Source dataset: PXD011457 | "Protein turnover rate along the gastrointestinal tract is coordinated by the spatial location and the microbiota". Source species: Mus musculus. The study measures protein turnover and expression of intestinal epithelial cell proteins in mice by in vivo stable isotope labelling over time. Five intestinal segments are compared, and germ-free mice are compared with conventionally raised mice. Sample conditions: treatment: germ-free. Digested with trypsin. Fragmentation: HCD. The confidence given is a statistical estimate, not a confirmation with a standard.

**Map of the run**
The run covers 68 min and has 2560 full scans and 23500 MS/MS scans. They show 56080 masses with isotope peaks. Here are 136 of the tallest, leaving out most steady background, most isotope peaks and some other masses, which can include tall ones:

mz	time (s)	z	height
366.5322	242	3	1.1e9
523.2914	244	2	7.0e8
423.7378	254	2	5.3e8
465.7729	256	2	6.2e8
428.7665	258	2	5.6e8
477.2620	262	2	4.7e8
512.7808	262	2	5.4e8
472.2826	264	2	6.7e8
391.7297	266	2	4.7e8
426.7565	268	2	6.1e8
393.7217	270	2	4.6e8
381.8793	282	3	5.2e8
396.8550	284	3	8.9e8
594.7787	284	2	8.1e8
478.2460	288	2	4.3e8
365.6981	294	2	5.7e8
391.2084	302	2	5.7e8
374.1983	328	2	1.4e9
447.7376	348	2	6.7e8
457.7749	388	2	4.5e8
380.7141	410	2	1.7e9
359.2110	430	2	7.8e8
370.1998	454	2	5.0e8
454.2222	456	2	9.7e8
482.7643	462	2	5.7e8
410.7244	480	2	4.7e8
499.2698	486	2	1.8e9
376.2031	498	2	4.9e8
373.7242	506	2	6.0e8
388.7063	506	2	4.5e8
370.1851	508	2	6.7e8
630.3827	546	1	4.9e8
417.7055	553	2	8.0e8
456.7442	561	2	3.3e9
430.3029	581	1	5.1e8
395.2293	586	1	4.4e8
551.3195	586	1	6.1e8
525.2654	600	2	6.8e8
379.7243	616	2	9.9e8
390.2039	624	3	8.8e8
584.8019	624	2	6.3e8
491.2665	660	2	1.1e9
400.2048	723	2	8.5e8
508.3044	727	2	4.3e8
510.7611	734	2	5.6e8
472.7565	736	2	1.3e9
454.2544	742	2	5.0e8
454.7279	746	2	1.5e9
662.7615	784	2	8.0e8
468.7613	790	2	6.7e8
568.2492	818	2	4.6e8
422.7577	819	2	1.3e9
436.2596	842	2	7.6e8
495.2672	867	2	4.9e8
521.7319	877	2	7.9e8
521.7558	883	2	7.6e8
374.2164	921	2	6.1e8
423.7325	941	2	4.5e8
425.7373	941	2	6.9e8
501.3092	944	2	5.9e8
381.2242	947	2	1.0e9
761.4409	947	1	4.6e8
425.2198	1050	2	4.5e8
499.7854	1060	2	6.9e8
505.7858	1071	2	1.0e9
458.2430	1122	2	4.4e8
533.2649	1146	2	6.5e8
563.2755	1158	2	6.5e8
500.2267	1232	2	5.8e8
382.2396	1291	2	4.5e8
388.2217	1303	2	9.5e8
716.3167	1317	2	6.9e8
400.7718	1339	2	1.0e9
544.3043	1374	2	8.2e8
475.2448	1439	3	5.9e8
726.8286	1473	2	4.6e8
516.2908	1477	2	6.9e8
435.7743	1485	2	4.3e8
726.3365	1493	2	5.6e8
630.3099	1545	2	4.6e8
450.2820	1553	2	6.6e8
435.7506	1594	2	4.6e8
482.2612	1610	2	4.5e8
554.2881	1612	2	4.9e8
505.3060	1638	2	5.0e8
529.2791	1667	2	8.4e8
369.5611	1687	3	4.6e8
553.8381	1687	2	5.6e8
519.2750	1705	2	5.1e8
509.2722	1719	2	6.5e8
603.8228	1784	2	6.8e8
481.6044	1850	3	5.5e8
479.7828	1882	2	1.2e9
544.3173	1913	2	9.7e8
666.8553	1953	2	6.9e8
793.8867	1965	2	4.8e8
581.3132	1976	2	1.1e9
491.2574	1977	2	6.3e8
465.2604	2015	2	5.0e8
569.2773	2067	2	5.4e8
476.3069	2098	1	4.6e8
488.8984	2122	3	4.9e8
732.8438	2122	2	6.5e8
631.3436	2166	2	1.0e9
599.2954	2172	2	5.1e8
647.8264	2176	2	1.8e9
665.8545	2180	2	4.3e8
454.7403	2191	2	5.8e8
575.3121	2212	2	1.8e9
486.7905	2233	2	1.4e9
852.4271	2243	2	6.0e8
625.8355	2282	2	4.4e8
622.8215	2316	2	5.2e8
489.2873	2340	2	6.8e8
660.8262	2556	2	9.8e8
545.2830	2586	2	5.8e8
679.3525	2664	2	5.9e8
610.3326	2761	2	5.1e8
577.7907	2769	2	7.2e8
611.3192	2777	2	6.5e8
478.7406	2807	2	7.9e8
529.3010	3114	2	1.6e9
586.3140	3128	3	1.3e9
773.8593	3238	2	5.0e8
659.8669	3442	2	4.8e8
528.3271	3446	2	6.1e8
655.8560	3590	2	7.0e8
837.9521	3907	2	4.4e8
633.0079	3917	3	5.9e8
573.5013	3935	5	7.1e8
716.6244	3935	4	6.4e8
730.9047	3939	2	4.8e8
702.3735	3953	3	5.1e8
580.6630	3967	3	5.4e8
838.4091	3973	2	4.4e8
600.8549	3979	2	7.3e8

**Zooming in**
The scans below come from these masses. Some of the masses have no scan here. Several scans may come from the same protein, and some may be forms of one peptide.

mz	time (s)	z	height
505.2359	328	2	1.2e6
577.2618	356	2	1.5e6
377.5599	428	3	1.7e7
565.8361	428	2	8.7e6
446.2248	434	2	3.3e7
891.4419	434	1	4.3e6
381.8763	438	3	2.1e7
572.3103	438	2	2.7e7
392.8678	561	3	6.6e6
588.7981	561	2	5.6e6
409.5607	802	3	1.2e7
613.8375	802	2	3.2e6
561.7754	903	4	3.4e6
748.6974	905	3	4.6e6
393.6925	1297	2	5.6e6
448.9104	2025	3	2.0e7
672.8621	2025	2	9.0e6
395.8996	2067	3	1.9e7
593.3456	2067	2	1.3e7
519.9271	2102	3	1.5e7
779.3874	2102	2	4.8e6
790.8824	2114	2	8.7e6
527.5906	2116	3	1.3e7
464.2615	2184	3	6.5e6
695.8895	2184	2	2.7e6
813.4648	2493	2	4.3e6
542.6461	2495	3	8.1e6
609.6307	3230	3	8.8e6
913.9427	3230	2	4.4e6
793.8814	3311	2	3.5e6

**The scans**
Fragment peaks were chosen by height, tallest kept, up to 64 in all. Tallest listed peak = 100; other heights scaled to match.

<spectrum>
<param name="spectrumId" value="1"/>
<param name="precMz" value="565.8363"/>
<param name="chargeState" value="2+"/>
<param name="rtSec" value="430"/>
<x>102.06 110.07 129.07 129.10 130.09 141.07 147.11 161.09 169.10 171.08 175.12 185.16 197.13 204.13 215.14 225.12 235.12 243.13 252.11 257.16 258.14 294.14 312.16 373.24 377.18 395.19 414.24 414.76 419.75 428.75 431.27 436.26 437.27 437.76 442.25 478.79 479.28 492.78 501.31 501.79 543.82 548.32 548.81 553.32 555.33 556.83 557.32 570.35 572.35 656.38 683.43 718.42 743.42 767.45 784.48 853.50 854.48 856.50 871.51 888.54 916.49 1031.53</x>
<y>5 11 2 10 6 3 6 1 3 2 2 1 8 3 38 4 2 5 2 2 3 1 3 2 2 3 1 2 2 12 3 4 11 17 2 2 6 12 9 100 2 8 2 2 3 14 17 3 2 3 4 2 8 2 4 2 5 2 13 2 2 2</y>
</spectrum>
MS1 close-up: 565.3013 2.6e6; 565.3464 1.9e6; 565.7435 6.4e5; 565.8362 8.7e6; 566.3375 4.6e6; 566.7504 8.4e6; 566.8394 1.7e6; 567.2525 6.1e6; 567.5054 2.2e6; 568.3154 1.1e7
Interpreted peaks:
y1	147.11
y3	431.27
y7	888.54
y8^2	501.31
b2	243.13
b7	856.50
b7^2	428.75
b8^2	492.78
y1-H2O	129.10
y1-NH3	130.09
y2-H2O	257.16
y2-NH3	258.14
y3-NH3	414.24
y4-NH3	570.35
y5-NH3	683.43
y6-NH3	784.48
y7-NH3	871.51
y7-NH3^2	436.26
b2-H2O	225.12
b3-H2O	312.16
b7-H2O^2	419.75
a1	102.06
a2	215.14
precursor-H2O^2	556.83
precursor-NH3^2	557.32
Candidate: ELSTLRRQK
Confidence in the match: 0.98
From: Spectrin alpha chain, non-erythrocytic 1 (Sptan1, P16546)

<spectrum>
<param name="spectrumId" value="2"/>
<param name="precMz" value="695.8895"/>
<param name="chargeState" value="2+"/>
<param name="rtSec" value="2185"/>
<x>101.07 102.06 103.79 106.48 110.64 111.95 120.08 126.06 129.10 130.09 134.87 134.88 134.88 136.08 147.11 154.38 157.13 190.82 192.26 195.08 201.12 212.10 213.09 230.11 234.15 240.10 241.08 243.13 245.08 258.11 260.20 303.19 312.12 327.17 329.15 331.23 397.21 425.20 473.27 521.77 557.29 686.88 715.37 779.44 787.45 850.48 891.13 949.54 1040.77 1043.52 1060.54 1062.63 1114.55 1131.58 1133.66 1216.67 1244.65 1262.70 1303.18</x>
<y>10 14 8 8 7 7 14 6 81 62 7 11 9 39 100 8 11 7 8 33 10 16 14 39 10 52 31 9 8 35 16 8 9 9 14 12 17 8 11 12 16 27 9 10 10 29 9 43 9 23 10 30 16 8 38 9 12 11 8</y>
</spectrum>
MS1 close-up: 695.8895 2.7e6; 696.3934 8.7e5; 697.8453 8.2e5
Interpreted peaks:
y1	147.11
y2	260.20
y3	331.23
y6	779.44
y7	850.48
y8	949.54
y9	1062.63
y10	1133.66
y11	1262.70
b2	258.11
b3	329.15
b9	1060.54
b10	1131.58
b11	1244.65
y1-H2O	129.10
y1-NH3	130.09
b2-H2O	240.10
b2-NH3	241.08
b3-NH3	312.12
b4-NH3	425.20
b9-NH3	1043.52
b9-H2O^2	521.77
b10-NH3	1114.55
b10-H2O^2	557.29
a1	101.07
a2	230.11
a11	1216.67
precursor-H2O^2	686.88
imm. E	102.06
imm. Y	136.08
Candidate: QEALVARYEALK
Confidence in the match: 0.99
From: Spectrin alpha chain, non-erythrocytic 1 (Sptan1, P16546)

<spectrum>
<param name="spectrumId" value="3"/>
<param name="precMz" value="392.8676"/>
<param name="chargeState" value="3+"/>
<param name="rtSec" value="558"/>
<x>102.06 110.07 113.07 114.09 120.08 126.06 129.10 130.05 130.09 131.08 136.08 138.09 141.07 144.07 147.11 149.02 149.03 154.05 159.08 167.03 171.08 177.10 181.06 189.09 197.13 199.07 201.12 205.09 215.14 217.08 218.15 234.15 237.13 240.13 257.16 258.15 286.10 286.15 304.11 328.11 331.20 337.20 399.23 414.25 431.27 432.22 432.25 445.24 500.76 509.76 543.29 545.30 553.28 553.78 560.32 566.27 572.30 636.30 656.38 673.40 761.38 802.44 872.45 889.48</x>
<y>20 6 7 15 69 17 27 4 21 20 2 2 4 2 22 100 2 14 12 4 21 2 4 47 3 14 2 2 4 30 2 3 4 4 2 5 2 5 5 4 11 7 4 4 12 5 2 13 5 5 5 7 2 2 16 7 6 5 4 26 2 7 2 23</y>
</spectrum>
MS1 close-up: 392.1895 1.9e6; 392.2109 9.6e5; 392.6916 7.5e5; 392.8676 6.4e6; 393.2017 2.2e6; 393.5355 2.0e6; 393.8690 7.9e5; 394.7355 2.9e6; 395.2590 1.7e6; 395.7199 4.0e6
Interpreted peaks:
y1	147.11
y2^2	138.09
y3	431.27
y4	560.32
y5	673.40
y5^2	337.20
y6	802.44
y7	889.48
y7^2	445.24
y8^2	509.76
y9^2	553.28
b2	159.08
y1-H2O	129.10
y1-NH3	130.09
y2-H2O	257.16
y2-NH3	258.15
y3-NH3	414.25
y4-NH3	543.29
y5-NH3	656.38
y7-NH3	872.45
y8-H2O^2	500.76
b2-H2O	141.07
a2	131.08
int SES-H2O	286.10
int SES	304.11
int LER	399.23
imm. E	102.06
y9^2 M+1	553.78
Candidate: ASESELERQK
Confidence in the match: 0.99
From: Plectin (Plec, Q9QXS1)

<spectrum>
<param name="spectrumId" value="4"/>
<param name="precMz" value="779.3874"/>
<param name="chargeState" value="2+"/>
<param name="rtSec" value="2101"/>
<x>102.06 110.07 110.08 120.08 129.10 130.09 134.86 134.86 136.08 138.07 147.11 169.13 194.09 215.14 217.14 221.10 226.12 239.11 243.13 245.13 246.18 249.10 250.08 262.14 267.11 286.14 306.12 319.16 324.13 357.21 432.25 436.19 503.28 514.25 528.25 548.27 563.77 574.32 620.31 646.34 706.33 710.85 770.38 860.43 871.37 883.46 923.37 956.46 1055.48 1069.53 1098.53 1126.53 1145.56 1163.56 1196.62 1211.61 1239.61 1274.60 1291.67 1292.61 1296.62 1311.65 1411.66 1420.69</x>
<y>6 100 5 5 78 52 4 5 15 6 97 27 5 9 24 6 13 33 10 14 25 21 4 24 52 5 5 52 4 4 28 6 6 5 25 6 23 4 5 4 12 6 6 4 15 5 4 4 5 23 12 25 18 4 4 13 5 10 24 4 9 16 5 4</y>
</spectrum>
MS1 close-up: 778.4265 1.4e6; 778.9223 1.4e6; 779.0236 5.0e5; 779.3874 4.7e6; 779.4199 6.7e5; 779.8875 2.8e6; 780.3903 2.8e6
Interpreted peaks:
y1	147.11
y2	262.14
y3	319.16
y4	432.25
y5	503.28
y6	574.32
y12	1291.67
y12^2	646.34
y13	1420.69
y13^2	710.85
b2	267.11
b3	324.13
b7	871.37
b7^2	436.19
b9	1055.48
b9^2	528.25
b10	1126.53
b10^2	563.77
b11	1239.61
b11^2	620.31
b12	1296.62
b13	1411.66
b13^2	706.33
y1-H2O	129.10
y1-NH3	130.09
b2-H2O	249.10
b3-H2O	306.12
a2	239.11
a10	1098.53
a11	1211.61
precursor-H2O^2	770.38
int LGD	286.14
imm. E	102.06
imm. H	110.07
imm. F	120.08
Candidate: HEGFERDLAALGDK
Confidence in the match: 0.99
From: Spectrin alpha chain, non-erythrocytic 1 (Sptan1, P16546)

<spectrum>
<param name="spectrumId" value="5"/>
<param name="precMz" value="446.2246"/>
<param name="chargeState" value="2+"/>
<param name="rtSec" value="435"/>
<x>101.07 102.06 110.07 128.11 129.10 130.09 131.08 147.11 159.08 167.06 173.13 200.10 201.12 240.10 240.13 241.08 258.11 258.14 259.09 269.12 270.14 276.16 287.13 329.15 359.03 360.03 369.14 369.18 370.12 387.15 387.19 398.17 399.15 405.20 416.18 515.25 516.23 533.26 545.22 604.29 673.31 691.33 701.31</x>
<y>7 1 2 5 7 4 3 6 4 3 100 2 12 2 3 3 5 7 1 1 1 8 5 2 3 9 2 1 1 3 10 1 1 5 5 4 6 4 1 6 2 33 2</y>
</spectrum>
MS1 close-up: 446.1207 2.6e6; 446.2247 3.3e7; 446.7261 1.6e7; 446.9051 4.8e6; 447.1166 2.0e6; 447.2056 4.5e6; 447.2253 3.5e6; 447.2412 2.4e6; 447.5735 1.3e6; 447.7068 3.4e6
Interpreted peaks:
y1	147.11
y2	276.16
y3	405.20
y4	533.26
y5	604.29
y6	691.33
b2	201.12
y1-H2O	129.10
y1-NH3	130.09
y2-H2O	258.14
y3-H2O	387.19
y4-H2O	515.25
y4-NH3	516.23
y6-H2O	673.31
b3-H2O	270.14
a2	173.13
int SA-CO	131.08
int SA	159.08
int AQ	200.10
int QE-H2O	240.10
int EE-H2O	241.08
int QE	258.11
int EE	259.09
int SAQ-H2O	269.12
int SAQ	287.13
int AQE	329.15
int QEE-H2O	369.14
int QEE	387.15
int SAQE	416.18
imm. Q	101.07
imm. E	102.06
Candidate: SLSAQEEK
Confidence in the match: 0.99
From: Spectrin alpha chain, non-erythrocytic 1 (Sptan1, P16546)

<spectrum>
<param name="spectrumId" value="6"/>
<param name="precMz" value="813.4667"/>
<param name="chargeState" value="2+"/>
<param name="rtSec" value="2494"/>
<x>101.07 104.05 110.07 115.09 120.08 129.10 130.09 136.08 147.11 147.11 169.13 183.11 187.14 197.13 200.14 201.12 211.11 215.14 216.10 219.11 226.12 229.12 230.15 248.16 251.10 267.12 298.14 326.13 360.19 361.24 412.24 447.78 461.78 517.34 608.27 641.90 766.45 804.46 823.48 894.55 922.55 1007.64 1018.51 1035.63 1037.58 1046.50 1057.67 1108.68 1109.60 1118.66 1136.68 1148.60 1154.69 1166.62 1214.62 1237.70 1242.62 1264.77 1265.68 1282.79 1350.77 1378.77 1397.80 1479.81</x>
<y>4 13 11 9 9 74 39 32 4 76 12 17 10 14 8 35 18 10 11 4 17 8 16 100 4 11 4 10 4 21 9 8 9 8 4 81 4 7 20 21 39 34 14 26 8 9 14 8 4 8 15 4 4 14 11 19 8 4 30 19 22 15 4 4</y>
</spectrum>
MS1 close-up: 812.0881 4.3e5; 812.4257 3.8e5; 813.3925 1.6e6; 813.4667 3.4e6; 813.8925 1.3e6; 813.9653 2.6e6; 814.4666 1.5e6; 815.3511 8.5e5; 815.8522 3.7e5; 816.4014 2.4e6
Interpreted peaks:
y1	147.11
y2	248.16
y3	361.24
y5	517.34
y10	1057.67
y12	1282.79
y12^2	641.90
y13	1397.80
b2	229.12
b10	1109.60
b11	1166.62
b12	1265.68
b13	1378.77
b14	1479.81
y1-H2O	129.10
y1-NH3	130.09
y2-H2O	230.15
y12-H2O	1264.77
b2-H2O	211.11
b3-H2O	326.13
b6-H2O	608.27
b11-H2O	1148.60
a2	201.12
a12	1237.70
a13	1350.77
precursor-H2O^2	804.46
int TI-CO	187.14
int TI-H2O	197.13
int TI	215.14
int PQ	226.12
imm. Q	101.07
Candidate: EVDPQGLRTIGVITK
Confidence in the match: 0.99
From: Dynamin-2 (Dnm2, P39054) (or a close relative)

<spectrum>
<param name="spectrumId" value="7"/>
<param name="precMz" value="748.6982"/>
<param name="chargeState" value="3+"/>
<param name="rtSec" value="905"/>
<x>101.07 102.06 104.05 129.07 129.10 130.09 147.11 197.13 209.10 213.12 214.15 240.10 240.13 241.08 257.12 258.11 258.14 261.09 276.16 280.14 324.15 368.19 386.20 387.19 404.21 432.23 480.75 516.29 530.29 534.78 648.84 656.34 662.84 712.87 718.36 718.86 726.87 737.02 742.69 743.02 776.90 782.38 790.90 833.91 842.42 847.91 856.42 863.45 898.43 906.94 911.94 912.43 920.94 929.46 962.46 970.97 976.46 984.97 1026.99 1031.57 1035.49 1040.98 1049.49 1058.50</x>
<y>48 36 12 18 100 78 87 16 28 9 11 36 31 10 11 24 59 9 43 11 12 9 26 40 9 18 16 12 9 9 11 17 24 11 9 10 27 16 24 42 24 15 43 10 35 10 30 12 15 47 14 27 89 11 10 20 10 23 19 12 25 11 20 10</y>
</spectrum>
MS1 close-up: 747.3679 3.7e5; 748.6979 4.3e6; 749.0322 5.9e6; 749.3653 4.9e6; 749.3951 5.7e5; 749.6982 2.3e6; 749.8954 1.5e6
Interpreted peaks:
y1	147.11
y2	276.16
y3	404.21
b5	656.34
b8^2	534.78
b10^2	662.84
b11^2	726.87
b12^2	790.90
b13^2	856.42
b14^2	920.94
b15^2	984.97
b16^2	1049.49
y1-H2O	129.10
y1-NH3	130.09
y2-H2O	258.14
y3-H2O	386.20
y3-NH3	387.19
b11-NH3^2	718.36
b12-NH3^2	782.38
b13-NH3^2	847.91
b14-H2O^2	911.94
b14-NH3^2	912.43
b15-NH3^2	976.46
b16-NH3^2	1040.98
a1	101.07
a2	214.15
precursor-H2O^3	742.69
precursor-NH3^3	743.02
int EQ-H2O	240.10
int QQ	257.12
int EQ	258.11
int ME	261.09
imm. E	102.06
imm. M	104.05
b11-NH3^2 M+1	718.86
Candidate: QLREEQQRQQQQMEQEK
Confidence in the match: 0.99
From: Plectin (Plec, Q9QXS1)

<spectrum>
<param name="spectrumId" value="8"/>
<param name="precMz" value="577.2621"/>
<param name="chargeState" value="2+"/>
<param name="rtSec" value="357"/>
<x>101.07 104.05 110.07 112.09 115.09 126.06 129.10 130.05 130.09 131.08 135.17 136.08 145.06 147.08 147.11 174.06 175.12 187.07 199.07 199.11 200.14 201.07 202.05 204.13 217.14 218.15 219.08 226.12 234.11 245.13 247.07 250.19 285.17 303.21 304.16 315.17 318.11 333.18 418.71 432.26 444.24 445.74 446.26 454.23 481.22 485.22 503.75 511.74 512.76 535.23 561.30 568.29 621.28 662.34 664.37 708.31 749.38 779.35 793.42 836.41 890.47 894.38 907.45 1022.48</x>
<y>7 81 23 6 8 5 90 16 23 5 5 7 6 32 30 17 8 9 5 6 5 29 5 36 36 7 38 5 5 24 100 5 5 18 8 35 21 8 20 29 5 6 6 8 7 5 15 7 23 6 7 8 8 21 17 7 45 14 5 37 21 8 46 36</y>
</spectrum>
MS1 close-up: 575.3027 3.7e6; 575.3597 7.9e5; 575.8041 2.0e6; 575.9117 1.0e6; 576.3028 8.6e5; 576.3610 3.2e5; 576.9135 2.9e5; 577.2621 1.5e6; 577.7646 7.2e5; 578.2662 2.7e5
Interpreted peaks:
y1	147.11
y2	303.21
y3	432.26
y4	561.30
y5	662.34
y6	749.38
y7	836.41
y7^2	418.71
y8	907.45
y8^2	454.23
y9	1022.48
y9^2	511.74
b2	247.07
b3	318.11
y1-H2O	129.10
y1-NH3	130.09
a2	219.08
int DA	187.07
imm. M	104.05
imm. R-NH3	112.09
Candidate: MDASSTEERK
Confidence in the match: 0.99
From: Secretagogin (Scgn, Q91WD9)

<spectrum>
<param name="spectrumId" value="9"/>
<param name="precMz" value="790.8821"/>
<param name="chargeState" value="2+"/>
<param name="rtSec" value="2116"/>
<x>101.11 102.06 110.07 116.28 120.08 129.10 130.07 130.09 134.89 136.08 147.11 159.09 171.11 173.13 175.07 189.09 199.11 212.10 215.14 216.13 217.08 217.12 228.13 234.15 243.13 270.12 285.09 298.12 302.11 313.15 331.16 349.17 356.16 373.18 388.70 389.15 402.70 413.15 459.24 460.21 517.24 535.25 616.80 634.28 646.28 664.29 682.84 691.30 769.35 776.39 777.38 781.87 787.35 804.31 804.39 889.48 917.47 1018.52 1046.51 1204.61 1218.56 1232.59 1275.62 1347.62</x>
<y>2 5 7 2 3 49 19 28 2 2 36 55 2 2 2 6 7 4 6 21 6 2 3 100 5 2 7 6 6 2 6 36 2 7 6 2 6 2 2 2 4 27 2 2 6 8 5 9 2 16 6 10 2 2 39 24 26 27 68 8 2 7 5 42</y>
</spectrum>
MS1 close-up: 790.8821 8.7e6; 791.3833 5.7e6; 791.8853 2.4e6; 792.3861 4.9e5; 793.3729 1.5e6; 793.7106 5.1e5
Interpreted peaks:
y1	147.11
y2	234.15
y3	349.17
y4	535.25
y5	664.29
y6	777.38
y12^2	682.84
b2	217.08
b3	373.18
b4	460.21
b6	634.28
b7	691.30
b8	804.39
b8^2	402.70
b9	917.47
b9^2	459.24
b10	1046.51
b11	1232.59
b11^2	616.80
b12	1347.62
y1-H2O	129.10
y1-NH3	130.09
y2-H2O	216.13
y2-NH3	217.12
y3-H2O	331.16
y4-H2O	517.24
y5-H2O	646.28
b3-NH3	356.16
b8-NH3	787.35
a2	189.09
a8	776.39
a9	889.48
a10	1018.52
precursor-H2O^2	781.87
int GL	171.11
int SS	175.07
int LE-CO	215.14
int LE	243.13
int WD	302.11
int WDS	389.15
imm. K	101.11
imm. E	102.06
imm. W	159.09
Candidate: SERSSSGLLEWDSK
Confidence in the match: 0.99
From: Heterogeneous nuclear ribonucleoprotein L (Hnrnpl, Q8R081)

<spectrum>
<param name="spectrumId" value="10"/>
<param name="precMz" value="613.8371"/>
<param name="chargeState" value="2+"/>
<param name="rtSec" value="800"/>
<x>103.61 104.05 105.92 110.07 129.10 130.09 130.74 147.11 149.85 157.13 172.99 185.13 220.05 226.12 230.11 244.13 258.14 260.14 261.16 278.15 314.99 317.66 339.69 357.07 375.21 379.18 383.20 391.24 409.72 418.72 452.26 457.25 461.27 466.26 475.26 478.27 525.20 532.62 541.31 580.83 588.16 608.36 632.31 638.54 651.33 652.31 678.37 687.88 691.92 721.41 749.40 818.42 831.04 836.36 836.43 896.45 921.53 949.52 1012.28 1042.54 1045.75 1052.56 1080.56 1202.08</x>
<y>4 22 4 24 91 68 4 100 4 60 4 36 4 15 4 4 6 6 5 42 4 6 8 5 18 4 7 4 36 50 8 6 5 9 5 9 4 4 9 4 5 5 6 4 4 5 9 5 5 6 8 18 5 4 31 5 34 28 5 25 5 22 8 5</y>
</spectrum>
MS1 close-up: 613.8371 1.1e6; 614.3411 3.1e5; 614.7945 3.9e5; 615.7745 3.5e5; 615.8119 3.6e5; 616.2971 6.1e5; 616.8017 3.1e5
Interpreted peaks:
y1	147.11
y2	278.15
y3	391.24
y4	478.27
y8^2	457.25
y9	1042.54
b2	185.13
b5	541.31
b6	678.37
b6^2	339.69
b7	749.40
b7^2	375.21
b8	836.43
b8^2	418.72
b9	949.52
b9^2	475.26
b10	1080.56
y1-H2O	129.10
y1-NH3	130.09
y2-H2O	260.14
b8-H2O	818.42
b8-H2O^2	409.72
b9-H2O^2	466.26
a2	157.13
a7	721.41
a9	921.53
a10	1052.56
imm. M	104.05
imm. H	110.07
Candidate: AIEARHASLMK
Confidence in the match: 0.99
From: Spectrin alpha chain, non-erythrocytic 1 (Sptan1, P16546)

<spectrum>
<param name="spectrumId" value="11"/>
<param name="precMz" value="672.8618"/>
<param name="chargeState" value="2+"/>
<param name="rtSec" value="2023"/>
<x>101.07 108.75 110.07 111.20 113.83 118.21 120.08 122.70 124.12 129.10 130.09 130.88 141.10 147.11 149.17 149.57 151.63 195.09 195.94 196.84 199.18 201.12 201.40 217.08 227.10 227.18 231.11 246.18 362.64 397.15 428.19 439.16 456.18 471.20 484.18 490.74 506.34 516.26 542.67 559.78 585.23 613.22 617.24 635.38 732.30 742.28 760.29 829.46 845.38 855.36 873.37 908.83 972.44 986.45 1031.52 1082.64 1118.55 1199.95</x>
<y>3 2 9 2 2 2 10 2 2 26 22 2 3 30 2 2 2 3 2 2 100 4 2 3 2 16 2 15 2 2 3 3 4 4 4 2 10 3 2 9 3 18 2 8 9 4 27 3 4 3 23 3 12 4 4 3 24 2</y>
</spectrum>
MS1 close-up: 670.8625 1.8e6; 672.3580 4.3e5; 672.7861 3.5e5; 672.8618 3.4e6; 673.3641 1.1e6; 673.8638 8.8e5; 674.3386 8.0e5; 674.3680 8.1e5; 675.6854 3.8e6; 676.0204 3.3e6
Interpreted peaks:
y1	147.11
y2	246.18
y4	506.34
y5	635.38
y7	829.46
y9	1031.52
y10	1118.55
y10^2	559.78
b2	227.18
b5	516.26
y1-H2O	129.10
y1-NH3	130.09
a2	199.18
int GH	195.09
int IS	201.12
int SDGH	397.15
int DGHE	439.16
int GHEF	471.20
imm. H	110.07
imm. F	120.08
Candidate: LISSDGHEFIVK
Confidence in the match: 0.99
From: Elongin-C (Eloc, P83940)

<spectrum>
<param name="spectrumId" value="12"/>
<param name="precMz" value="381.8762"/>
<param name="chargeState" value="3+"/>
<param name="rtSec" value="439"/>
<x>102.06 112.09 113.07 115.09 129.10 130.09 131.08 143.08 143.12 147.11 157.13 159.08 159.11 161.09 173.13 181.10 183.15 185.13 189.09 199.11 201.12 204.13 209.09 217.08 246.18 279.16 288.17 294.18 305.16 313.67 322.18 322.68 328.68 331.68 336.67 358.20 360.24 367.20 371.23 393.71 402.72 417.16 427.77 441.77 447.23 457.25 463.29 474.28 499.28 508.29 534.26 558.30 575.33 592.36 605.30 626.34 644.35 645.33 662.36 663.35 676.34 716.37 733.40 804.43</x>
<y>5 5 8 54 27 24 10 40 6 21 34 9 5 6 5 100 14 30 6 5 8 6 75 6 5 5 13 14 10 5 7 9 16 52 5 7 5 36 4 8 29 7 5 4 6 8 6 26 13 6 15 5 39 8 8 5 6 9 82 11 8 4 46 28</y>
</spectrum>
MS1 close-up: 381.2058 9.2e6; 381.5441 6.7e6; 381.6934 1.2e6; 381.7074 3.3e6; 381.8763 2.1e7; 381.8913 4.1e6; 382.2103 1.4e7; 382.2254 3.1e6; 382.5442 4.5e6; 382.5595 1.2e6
Interpreted peaks:
y1	147.11
y2	204.13
y3	360.24
y4	474.28
y5	575.33
y5^2	288.17
y6	662.36
y6^2	331.68
y7	733.40
y7^2	367.20
y8	804.43
y8^2	402.72
y1-H2O	129.10
y1-NH3	130.09
y4-NH3	457.25
y5-NH3	558.30
y5-H2O^2	279.16
y6-H2O	644.35
y6-NH3	645.33
y6-H2O^2	322.68
y7-NH3	716.37
y7-H2O^2	358.20
y8-H2O^2	393.71
y10-NH3^2	499.28
b2-H2O	209.09
b3-H2O	322.18
a1	102.06
a2	199.11
int AA-CO	115.09
int AS-CO	131.08
int AA	143.08
int IA-CO	157.13
int AS	159.08
int ST-CO	161.09
int IA	185.13
int ST	189.09
imm. R-NH3	112.09
Candidate: EPIAASTNRGK
Confidence in the match: 0.99
From: Spectrin alpha chain, non-erythrocytic 1 (Sptan1, P16546)

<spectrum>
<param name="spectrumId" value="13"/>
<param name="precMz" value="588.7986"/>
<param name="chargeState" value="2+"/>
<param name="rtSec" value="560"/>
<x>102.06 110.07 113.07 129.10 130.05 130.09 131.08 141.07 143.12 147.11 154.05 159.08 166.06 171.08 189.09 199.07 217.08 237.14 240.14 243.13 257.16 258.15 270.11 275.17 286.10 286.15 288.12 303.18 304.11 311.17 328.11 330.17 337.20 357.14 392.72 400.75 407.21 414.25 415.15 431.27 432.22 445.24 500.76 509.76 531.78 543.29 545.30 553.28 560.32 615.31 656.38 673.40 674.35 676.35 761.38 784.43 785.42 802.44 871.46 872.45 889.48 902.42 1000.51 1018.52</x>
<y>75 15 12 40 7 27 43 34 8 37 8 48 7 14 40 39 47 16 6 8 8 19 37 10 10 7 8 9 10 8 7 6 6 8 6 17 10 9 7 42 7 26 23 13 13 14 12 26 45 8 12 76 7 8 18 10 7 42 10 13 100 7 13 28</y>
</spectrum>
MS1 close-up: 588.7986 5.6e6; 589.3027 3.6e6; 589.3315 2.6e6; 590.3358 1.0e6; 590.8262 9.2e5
The same neutral mass as scan 3, in a different charge state and at about the same time. The peaks in common include scan 3's y4, y5, y5^2, y6, y7, y7^2, y8^2 and y9^2.
Interpreted peaks:
y1	147.11
y2	275.17
y3	431.27
y4	560.32
y5	673.40
y5^2	337.20
y6	802.44
y7	889.48
y7^2	445.24
y8	1018.52
y8^2	509.76
y9^2	553.28
b2	159.08
b3	288.12
b8	902.42
y1-H2O	129.10
y1-NH3	130.09
y2-H2O	257.16
y2-NH3	258.15
y3-NH3	414.25
y4-NH3	543.29
y5-NH3	656.38
y6-H2O	784.43
y6-NH3	785.42
y6-H2O^2	392.72
y7-H2O	871.46
y7-NH3	872.45
y8-H2O	1000.51
y8-H2O^2	500.76
b2-H2O	141.07
b3-H2O	270.11
b4-H2O	357.14
a2	131.08
int SE-CO	189.09
int SE-H2O	199.07
int SE	217.08
int EL	243.13
int SES-H2O	286.10
int ER	286.15
int SES	304.11
int SEL	330.17
imm. E	102.06
Candidate: ASESELERQK
Confidence in the match: 0.99
From: Plectin (Plec, Q9QXS1)

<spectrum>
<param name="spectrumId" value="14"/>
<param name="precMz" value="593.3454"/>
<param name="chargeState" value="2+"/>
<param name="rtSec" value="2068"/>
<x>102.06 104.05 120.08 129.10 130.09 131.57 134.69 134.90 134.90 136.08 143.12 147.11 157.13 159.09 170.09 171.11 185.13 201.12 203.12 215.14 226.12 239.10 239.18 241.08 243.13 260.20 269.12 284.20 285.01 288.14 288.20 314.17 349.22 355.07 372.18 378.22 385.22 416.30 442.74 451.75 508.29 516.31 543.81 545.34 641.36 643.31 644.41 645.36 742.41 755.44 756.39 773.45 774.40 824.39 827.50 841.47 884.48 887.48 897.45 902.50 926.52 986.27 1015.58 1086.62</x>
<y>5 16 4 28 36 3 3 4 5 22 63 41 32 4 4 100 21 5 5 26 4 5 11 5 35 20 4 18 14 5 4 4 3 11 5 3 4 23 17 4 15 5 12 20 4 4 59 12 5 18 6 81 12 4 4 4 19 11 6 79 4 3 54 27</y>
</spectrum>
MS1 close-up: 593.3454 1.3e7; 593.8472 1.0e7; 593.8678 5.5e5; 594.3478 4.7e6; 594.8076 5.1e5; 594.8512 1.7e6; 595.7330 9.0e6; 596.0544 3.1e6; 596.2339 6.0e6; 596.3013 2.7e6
Interpreted peaks:
y1	147.11
y2	260.20
y3	416.30
y4	545.34
y5	644.41
y6	773.45
y7	902.50
y7^2	451.75
y8	1015.58
y8^2	508.29
y9	1086.62
y9^2	543.81
b2	171.11
b3	284.20
y1-H2O	129.10
y1-NH3	130.09
y6-H2O	755.44
y6-H2O^2	378.22
y7-H2O	884.48
y7-H2O^2	442.74
a2	143.12
int AL-CO	157.13
int AL	185.13
int LE-CO	215.14
int LE	243.13
int ALE	314.17
int LEE	372.18
int VER	385.22
imm. E	102.06
Candidate: VALEEVERLK
Confidence in the match: 0.99
From: Plectin (Plec, Q9QXS1)

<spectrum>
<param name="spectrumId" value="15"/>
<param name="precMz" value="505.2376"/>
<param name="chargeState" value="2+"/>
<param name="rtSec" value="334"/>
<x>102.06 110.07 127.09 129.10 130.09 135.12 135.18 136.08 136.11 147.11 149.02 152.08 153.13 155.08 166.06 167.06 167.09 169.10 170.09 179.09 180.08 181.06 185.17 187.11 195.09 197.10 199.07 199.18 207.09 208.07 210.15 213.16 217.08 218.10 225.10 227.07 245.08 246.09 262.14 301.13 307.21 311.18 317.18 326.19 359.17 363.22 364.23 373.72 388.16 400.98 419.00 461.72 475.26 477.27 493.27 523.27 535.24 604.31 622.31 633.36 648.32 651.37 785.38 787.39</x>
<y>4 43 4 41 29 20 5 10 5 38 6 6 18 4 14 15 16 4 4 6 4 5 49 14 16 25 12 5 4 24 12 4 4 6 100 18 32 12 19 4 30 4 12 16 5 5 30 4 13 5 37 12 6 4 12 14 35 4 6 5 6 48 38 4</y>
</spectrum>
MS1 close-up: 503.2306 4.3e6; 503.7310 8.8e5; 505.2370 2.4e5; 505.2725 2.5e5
Interpreted peaks:
y1	153.13
y2	210.15
y3	307.21
y4	364.23
y5	493.27
y6	622.31
y7	785.38
y8^2	461.72
b2	225.10
b3	388.16
y1-H2O	135.12
y1-NH3	136.11
y5-H2O	475.26
y6-H2O	604.31
b2-H2O	207.09
a2	197.10
imm. E	102.06
imm. H	110.07
imm. Y	136.08
Candidate: SHYEEGPGK[Label:13C(6)]
Confidence in the match: 0.99
From: Cytochrome c oxidase subunit 7C, mitochondrial (Cox7c, P17665)

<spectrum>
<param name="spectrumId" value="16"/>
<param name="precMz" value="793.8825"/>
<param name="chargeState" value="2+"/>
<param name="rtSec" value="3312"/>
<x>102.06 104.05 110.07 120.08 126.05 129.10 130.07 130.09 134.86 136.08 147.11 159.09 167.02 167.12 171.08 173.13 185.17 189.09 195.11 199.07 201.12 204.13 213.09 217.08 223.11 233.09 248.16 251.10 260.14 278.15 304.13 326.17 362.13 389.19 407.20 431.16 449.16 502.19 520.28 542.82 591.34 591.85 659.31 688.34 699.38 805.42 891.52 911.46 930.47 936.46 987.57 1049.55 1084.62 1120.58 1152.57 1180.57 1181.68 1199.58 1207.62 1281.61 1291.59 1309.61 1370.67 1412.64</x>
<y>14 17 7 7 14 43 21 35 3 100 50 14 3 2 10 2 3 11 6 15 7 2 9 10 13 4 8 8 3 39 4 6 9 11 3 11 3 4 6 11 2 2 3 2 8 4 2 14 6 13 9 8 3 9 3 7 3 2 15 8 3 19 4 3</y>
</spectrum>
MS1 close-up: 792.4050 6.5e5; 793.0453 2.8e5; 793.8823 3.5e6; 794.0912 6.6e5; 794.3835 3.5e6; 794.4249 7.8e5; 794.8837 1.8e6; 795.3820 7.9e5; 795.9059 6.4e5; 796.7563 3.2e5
Interpreted peaks:
y1	147.11
y2	278.15
y3	407.20
y4	520.28
y6	805.42
y7	936.46
y8	1049.55
y9	1120.58
y10	1207.62
y11	1370.67
b2	217.08
b10	1180.57
b11	1309.61
y1-H2O	129.10
y1-NH3	130.09
y2-H2O	260.14
y3-H2O	389.19
b2-H2O	199.07
b3-H2O	362.13
b4-H2O	449.16
b11-H2O	1291.59
a1	102.06
a2	189.09
a10	1152.57
a11	1281.61
int SY-CO	223.11
int SY-H2O	233.09
int SY	251.10
imm. M	104.05
imm. Y	136.08
Candidate: ESYSALMRELEMK
Confidence in the match: 0.99
From: Plectin (Plec, Q9QXS1)

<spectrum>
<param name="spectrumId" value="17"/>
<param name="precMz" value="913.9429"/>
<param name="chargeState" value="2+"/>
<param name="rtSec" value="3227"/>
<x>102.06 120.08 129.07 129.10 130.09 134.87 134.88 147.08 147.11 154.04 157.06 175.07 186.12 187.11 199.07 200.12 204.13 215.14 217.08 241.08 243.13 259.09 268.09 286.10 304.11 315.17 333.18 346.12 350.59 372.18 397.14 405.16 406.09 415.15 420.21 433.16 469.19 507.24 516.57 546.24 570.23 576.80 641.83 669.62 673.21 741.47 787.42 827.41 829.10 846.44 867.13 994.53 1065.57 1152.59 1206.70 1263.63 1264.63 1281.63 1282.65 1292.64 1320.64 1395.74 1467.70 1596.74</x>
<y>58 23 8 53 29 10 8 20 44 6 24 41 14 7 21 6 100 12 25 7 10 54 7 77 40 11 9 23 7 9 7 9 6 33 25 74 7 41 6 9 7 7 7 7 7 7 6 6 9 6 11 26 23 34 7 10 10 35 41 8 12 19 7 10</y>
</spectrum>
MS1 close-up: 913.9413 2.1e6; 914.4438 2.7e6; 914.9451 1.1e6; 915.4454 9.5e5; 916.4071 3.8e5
Interpreted peaks:
y1	147.11
y2	204.13
y3	333.18
y4	420.21
y5	507.24
y9	994.53
y10	1065.57
y11	1152.59
y11^2	576.80
y12	1281.63
b2	175.07
b3	304.11
b4	433.16
b5	546.24
b12	1320.64
y1-H2O	129.10
y1-NH3	130.09
y2-H2O	186.12
y2-NH3	187.11
y3-H2O	315.17
y12-H2O	1263.63
y12-NH3	1264.63
b2-H2O	157.06
b3-H2O	286.10
b4-H2O	415.15
a2	147.08
a4	405.16
a12	1292.64
int SE-H2O	199.07
int EI-CO	215.14
int SE	217.08
int EE-H2O	241.08
int EI	243.13
int EE	259.09
int SEE	346.12
int EEI	372.18
imm. E	102.06
imm. F	120.08
Candidate: SSEEIESAFRALSSEGK
Confidence in the match: 0.99
From: Spectrin alpha chain, non-erythrocytic 1 (Sptan1, P16546)

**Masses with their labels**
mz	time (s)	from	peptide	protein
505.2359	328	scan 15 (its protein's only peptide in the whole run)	SHYEEGPGK[Label:13C(6)]	Cox7c (rests on one peptide)
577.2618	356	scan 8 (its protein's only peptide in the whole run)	MDASSTEERK	Scgn (rests on one peptide)
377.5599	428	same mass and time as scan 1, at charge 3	ELSTLRRQK	Sptan1
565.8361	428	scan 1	ELSTLRRQK	Sptan1
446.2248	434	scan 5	SLSAQEEK	Sptan1
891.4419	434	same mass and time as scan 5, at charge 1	SLSAQEEK	Sptan1
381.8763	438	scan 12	EPIAASTNRGK	Sptan1
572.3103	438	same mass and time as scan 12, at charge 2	EPIAASTNRGK	Sptan1
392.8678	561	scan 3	ASESELERQK	Plec
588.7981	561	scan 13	ASESELERQK	Plec
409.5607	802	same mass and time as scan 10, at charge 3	AIEARHASLMK	Sptan1
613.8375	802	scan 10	AIEARHASLMK	Sptan1
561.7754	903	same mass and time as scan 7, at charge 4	QLREEQQRQQQQMEQEK	Plec
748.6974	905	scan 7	QLREEQQRQQQQMEQEK	Plec
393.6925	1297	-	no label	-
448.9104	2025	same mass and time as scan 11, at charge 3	LISSDGHEFIVK	Eloc
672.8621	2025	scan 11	LISSDGHEFIVK	Eloc
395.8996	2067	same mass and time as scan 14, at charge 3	VALEEVERLK	Plec
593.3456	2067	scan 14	VALEEVERLK	Plec
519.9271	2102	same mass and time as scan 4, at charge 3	HEGFERDLAALGDK	Sptan1
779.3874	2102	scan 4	HEGFERDLAALGDK	Sptan1
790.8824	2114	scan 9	SERSSSGLLEWDSK	Hnrnpl
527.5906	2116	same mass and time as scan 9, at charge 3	SERSSSGLLEWDSK	Hnrnpl
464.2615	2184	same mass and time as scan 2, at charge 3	QEALVARYEALK	Sptan1
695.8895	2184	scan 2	QEALVARYEALK	Sptan1
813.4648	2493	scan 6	EVDPQGLRTIGVITK	Dnm2 (or a close relative)
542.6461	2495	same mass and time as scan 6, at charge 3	EVDPQGLRTIGVITK	Dnm2 (or a close relative)
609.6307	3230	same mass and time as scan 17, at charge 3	SSEEIESAFRALSSEGK	Sptan1
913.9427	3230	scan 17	SSEEIESAFRALSSEGK	Sptan1
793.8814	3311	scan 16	ESYSALMRELEMK	Plec

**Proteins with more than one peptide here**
- Scans 1, 2, 4, 5, 10, 12 and 17: 7 peptides of Spectrin alpha chain, non-erythrocytic 1 (Sptan1, P16546). These scans cover residues 31-39, 515-522, 759-770, 804-814, 1275-1288, 2053-2063 and 2405-2421 of its 2472 residues.
- Scans 3, 7, 13, 14 and 16: 4 peptides of Plectin (Plec, Q9QXS1). These scans cover residues 801-813, 2046-2055, 2151-2160 and 2674-2690 of its 4691 residues.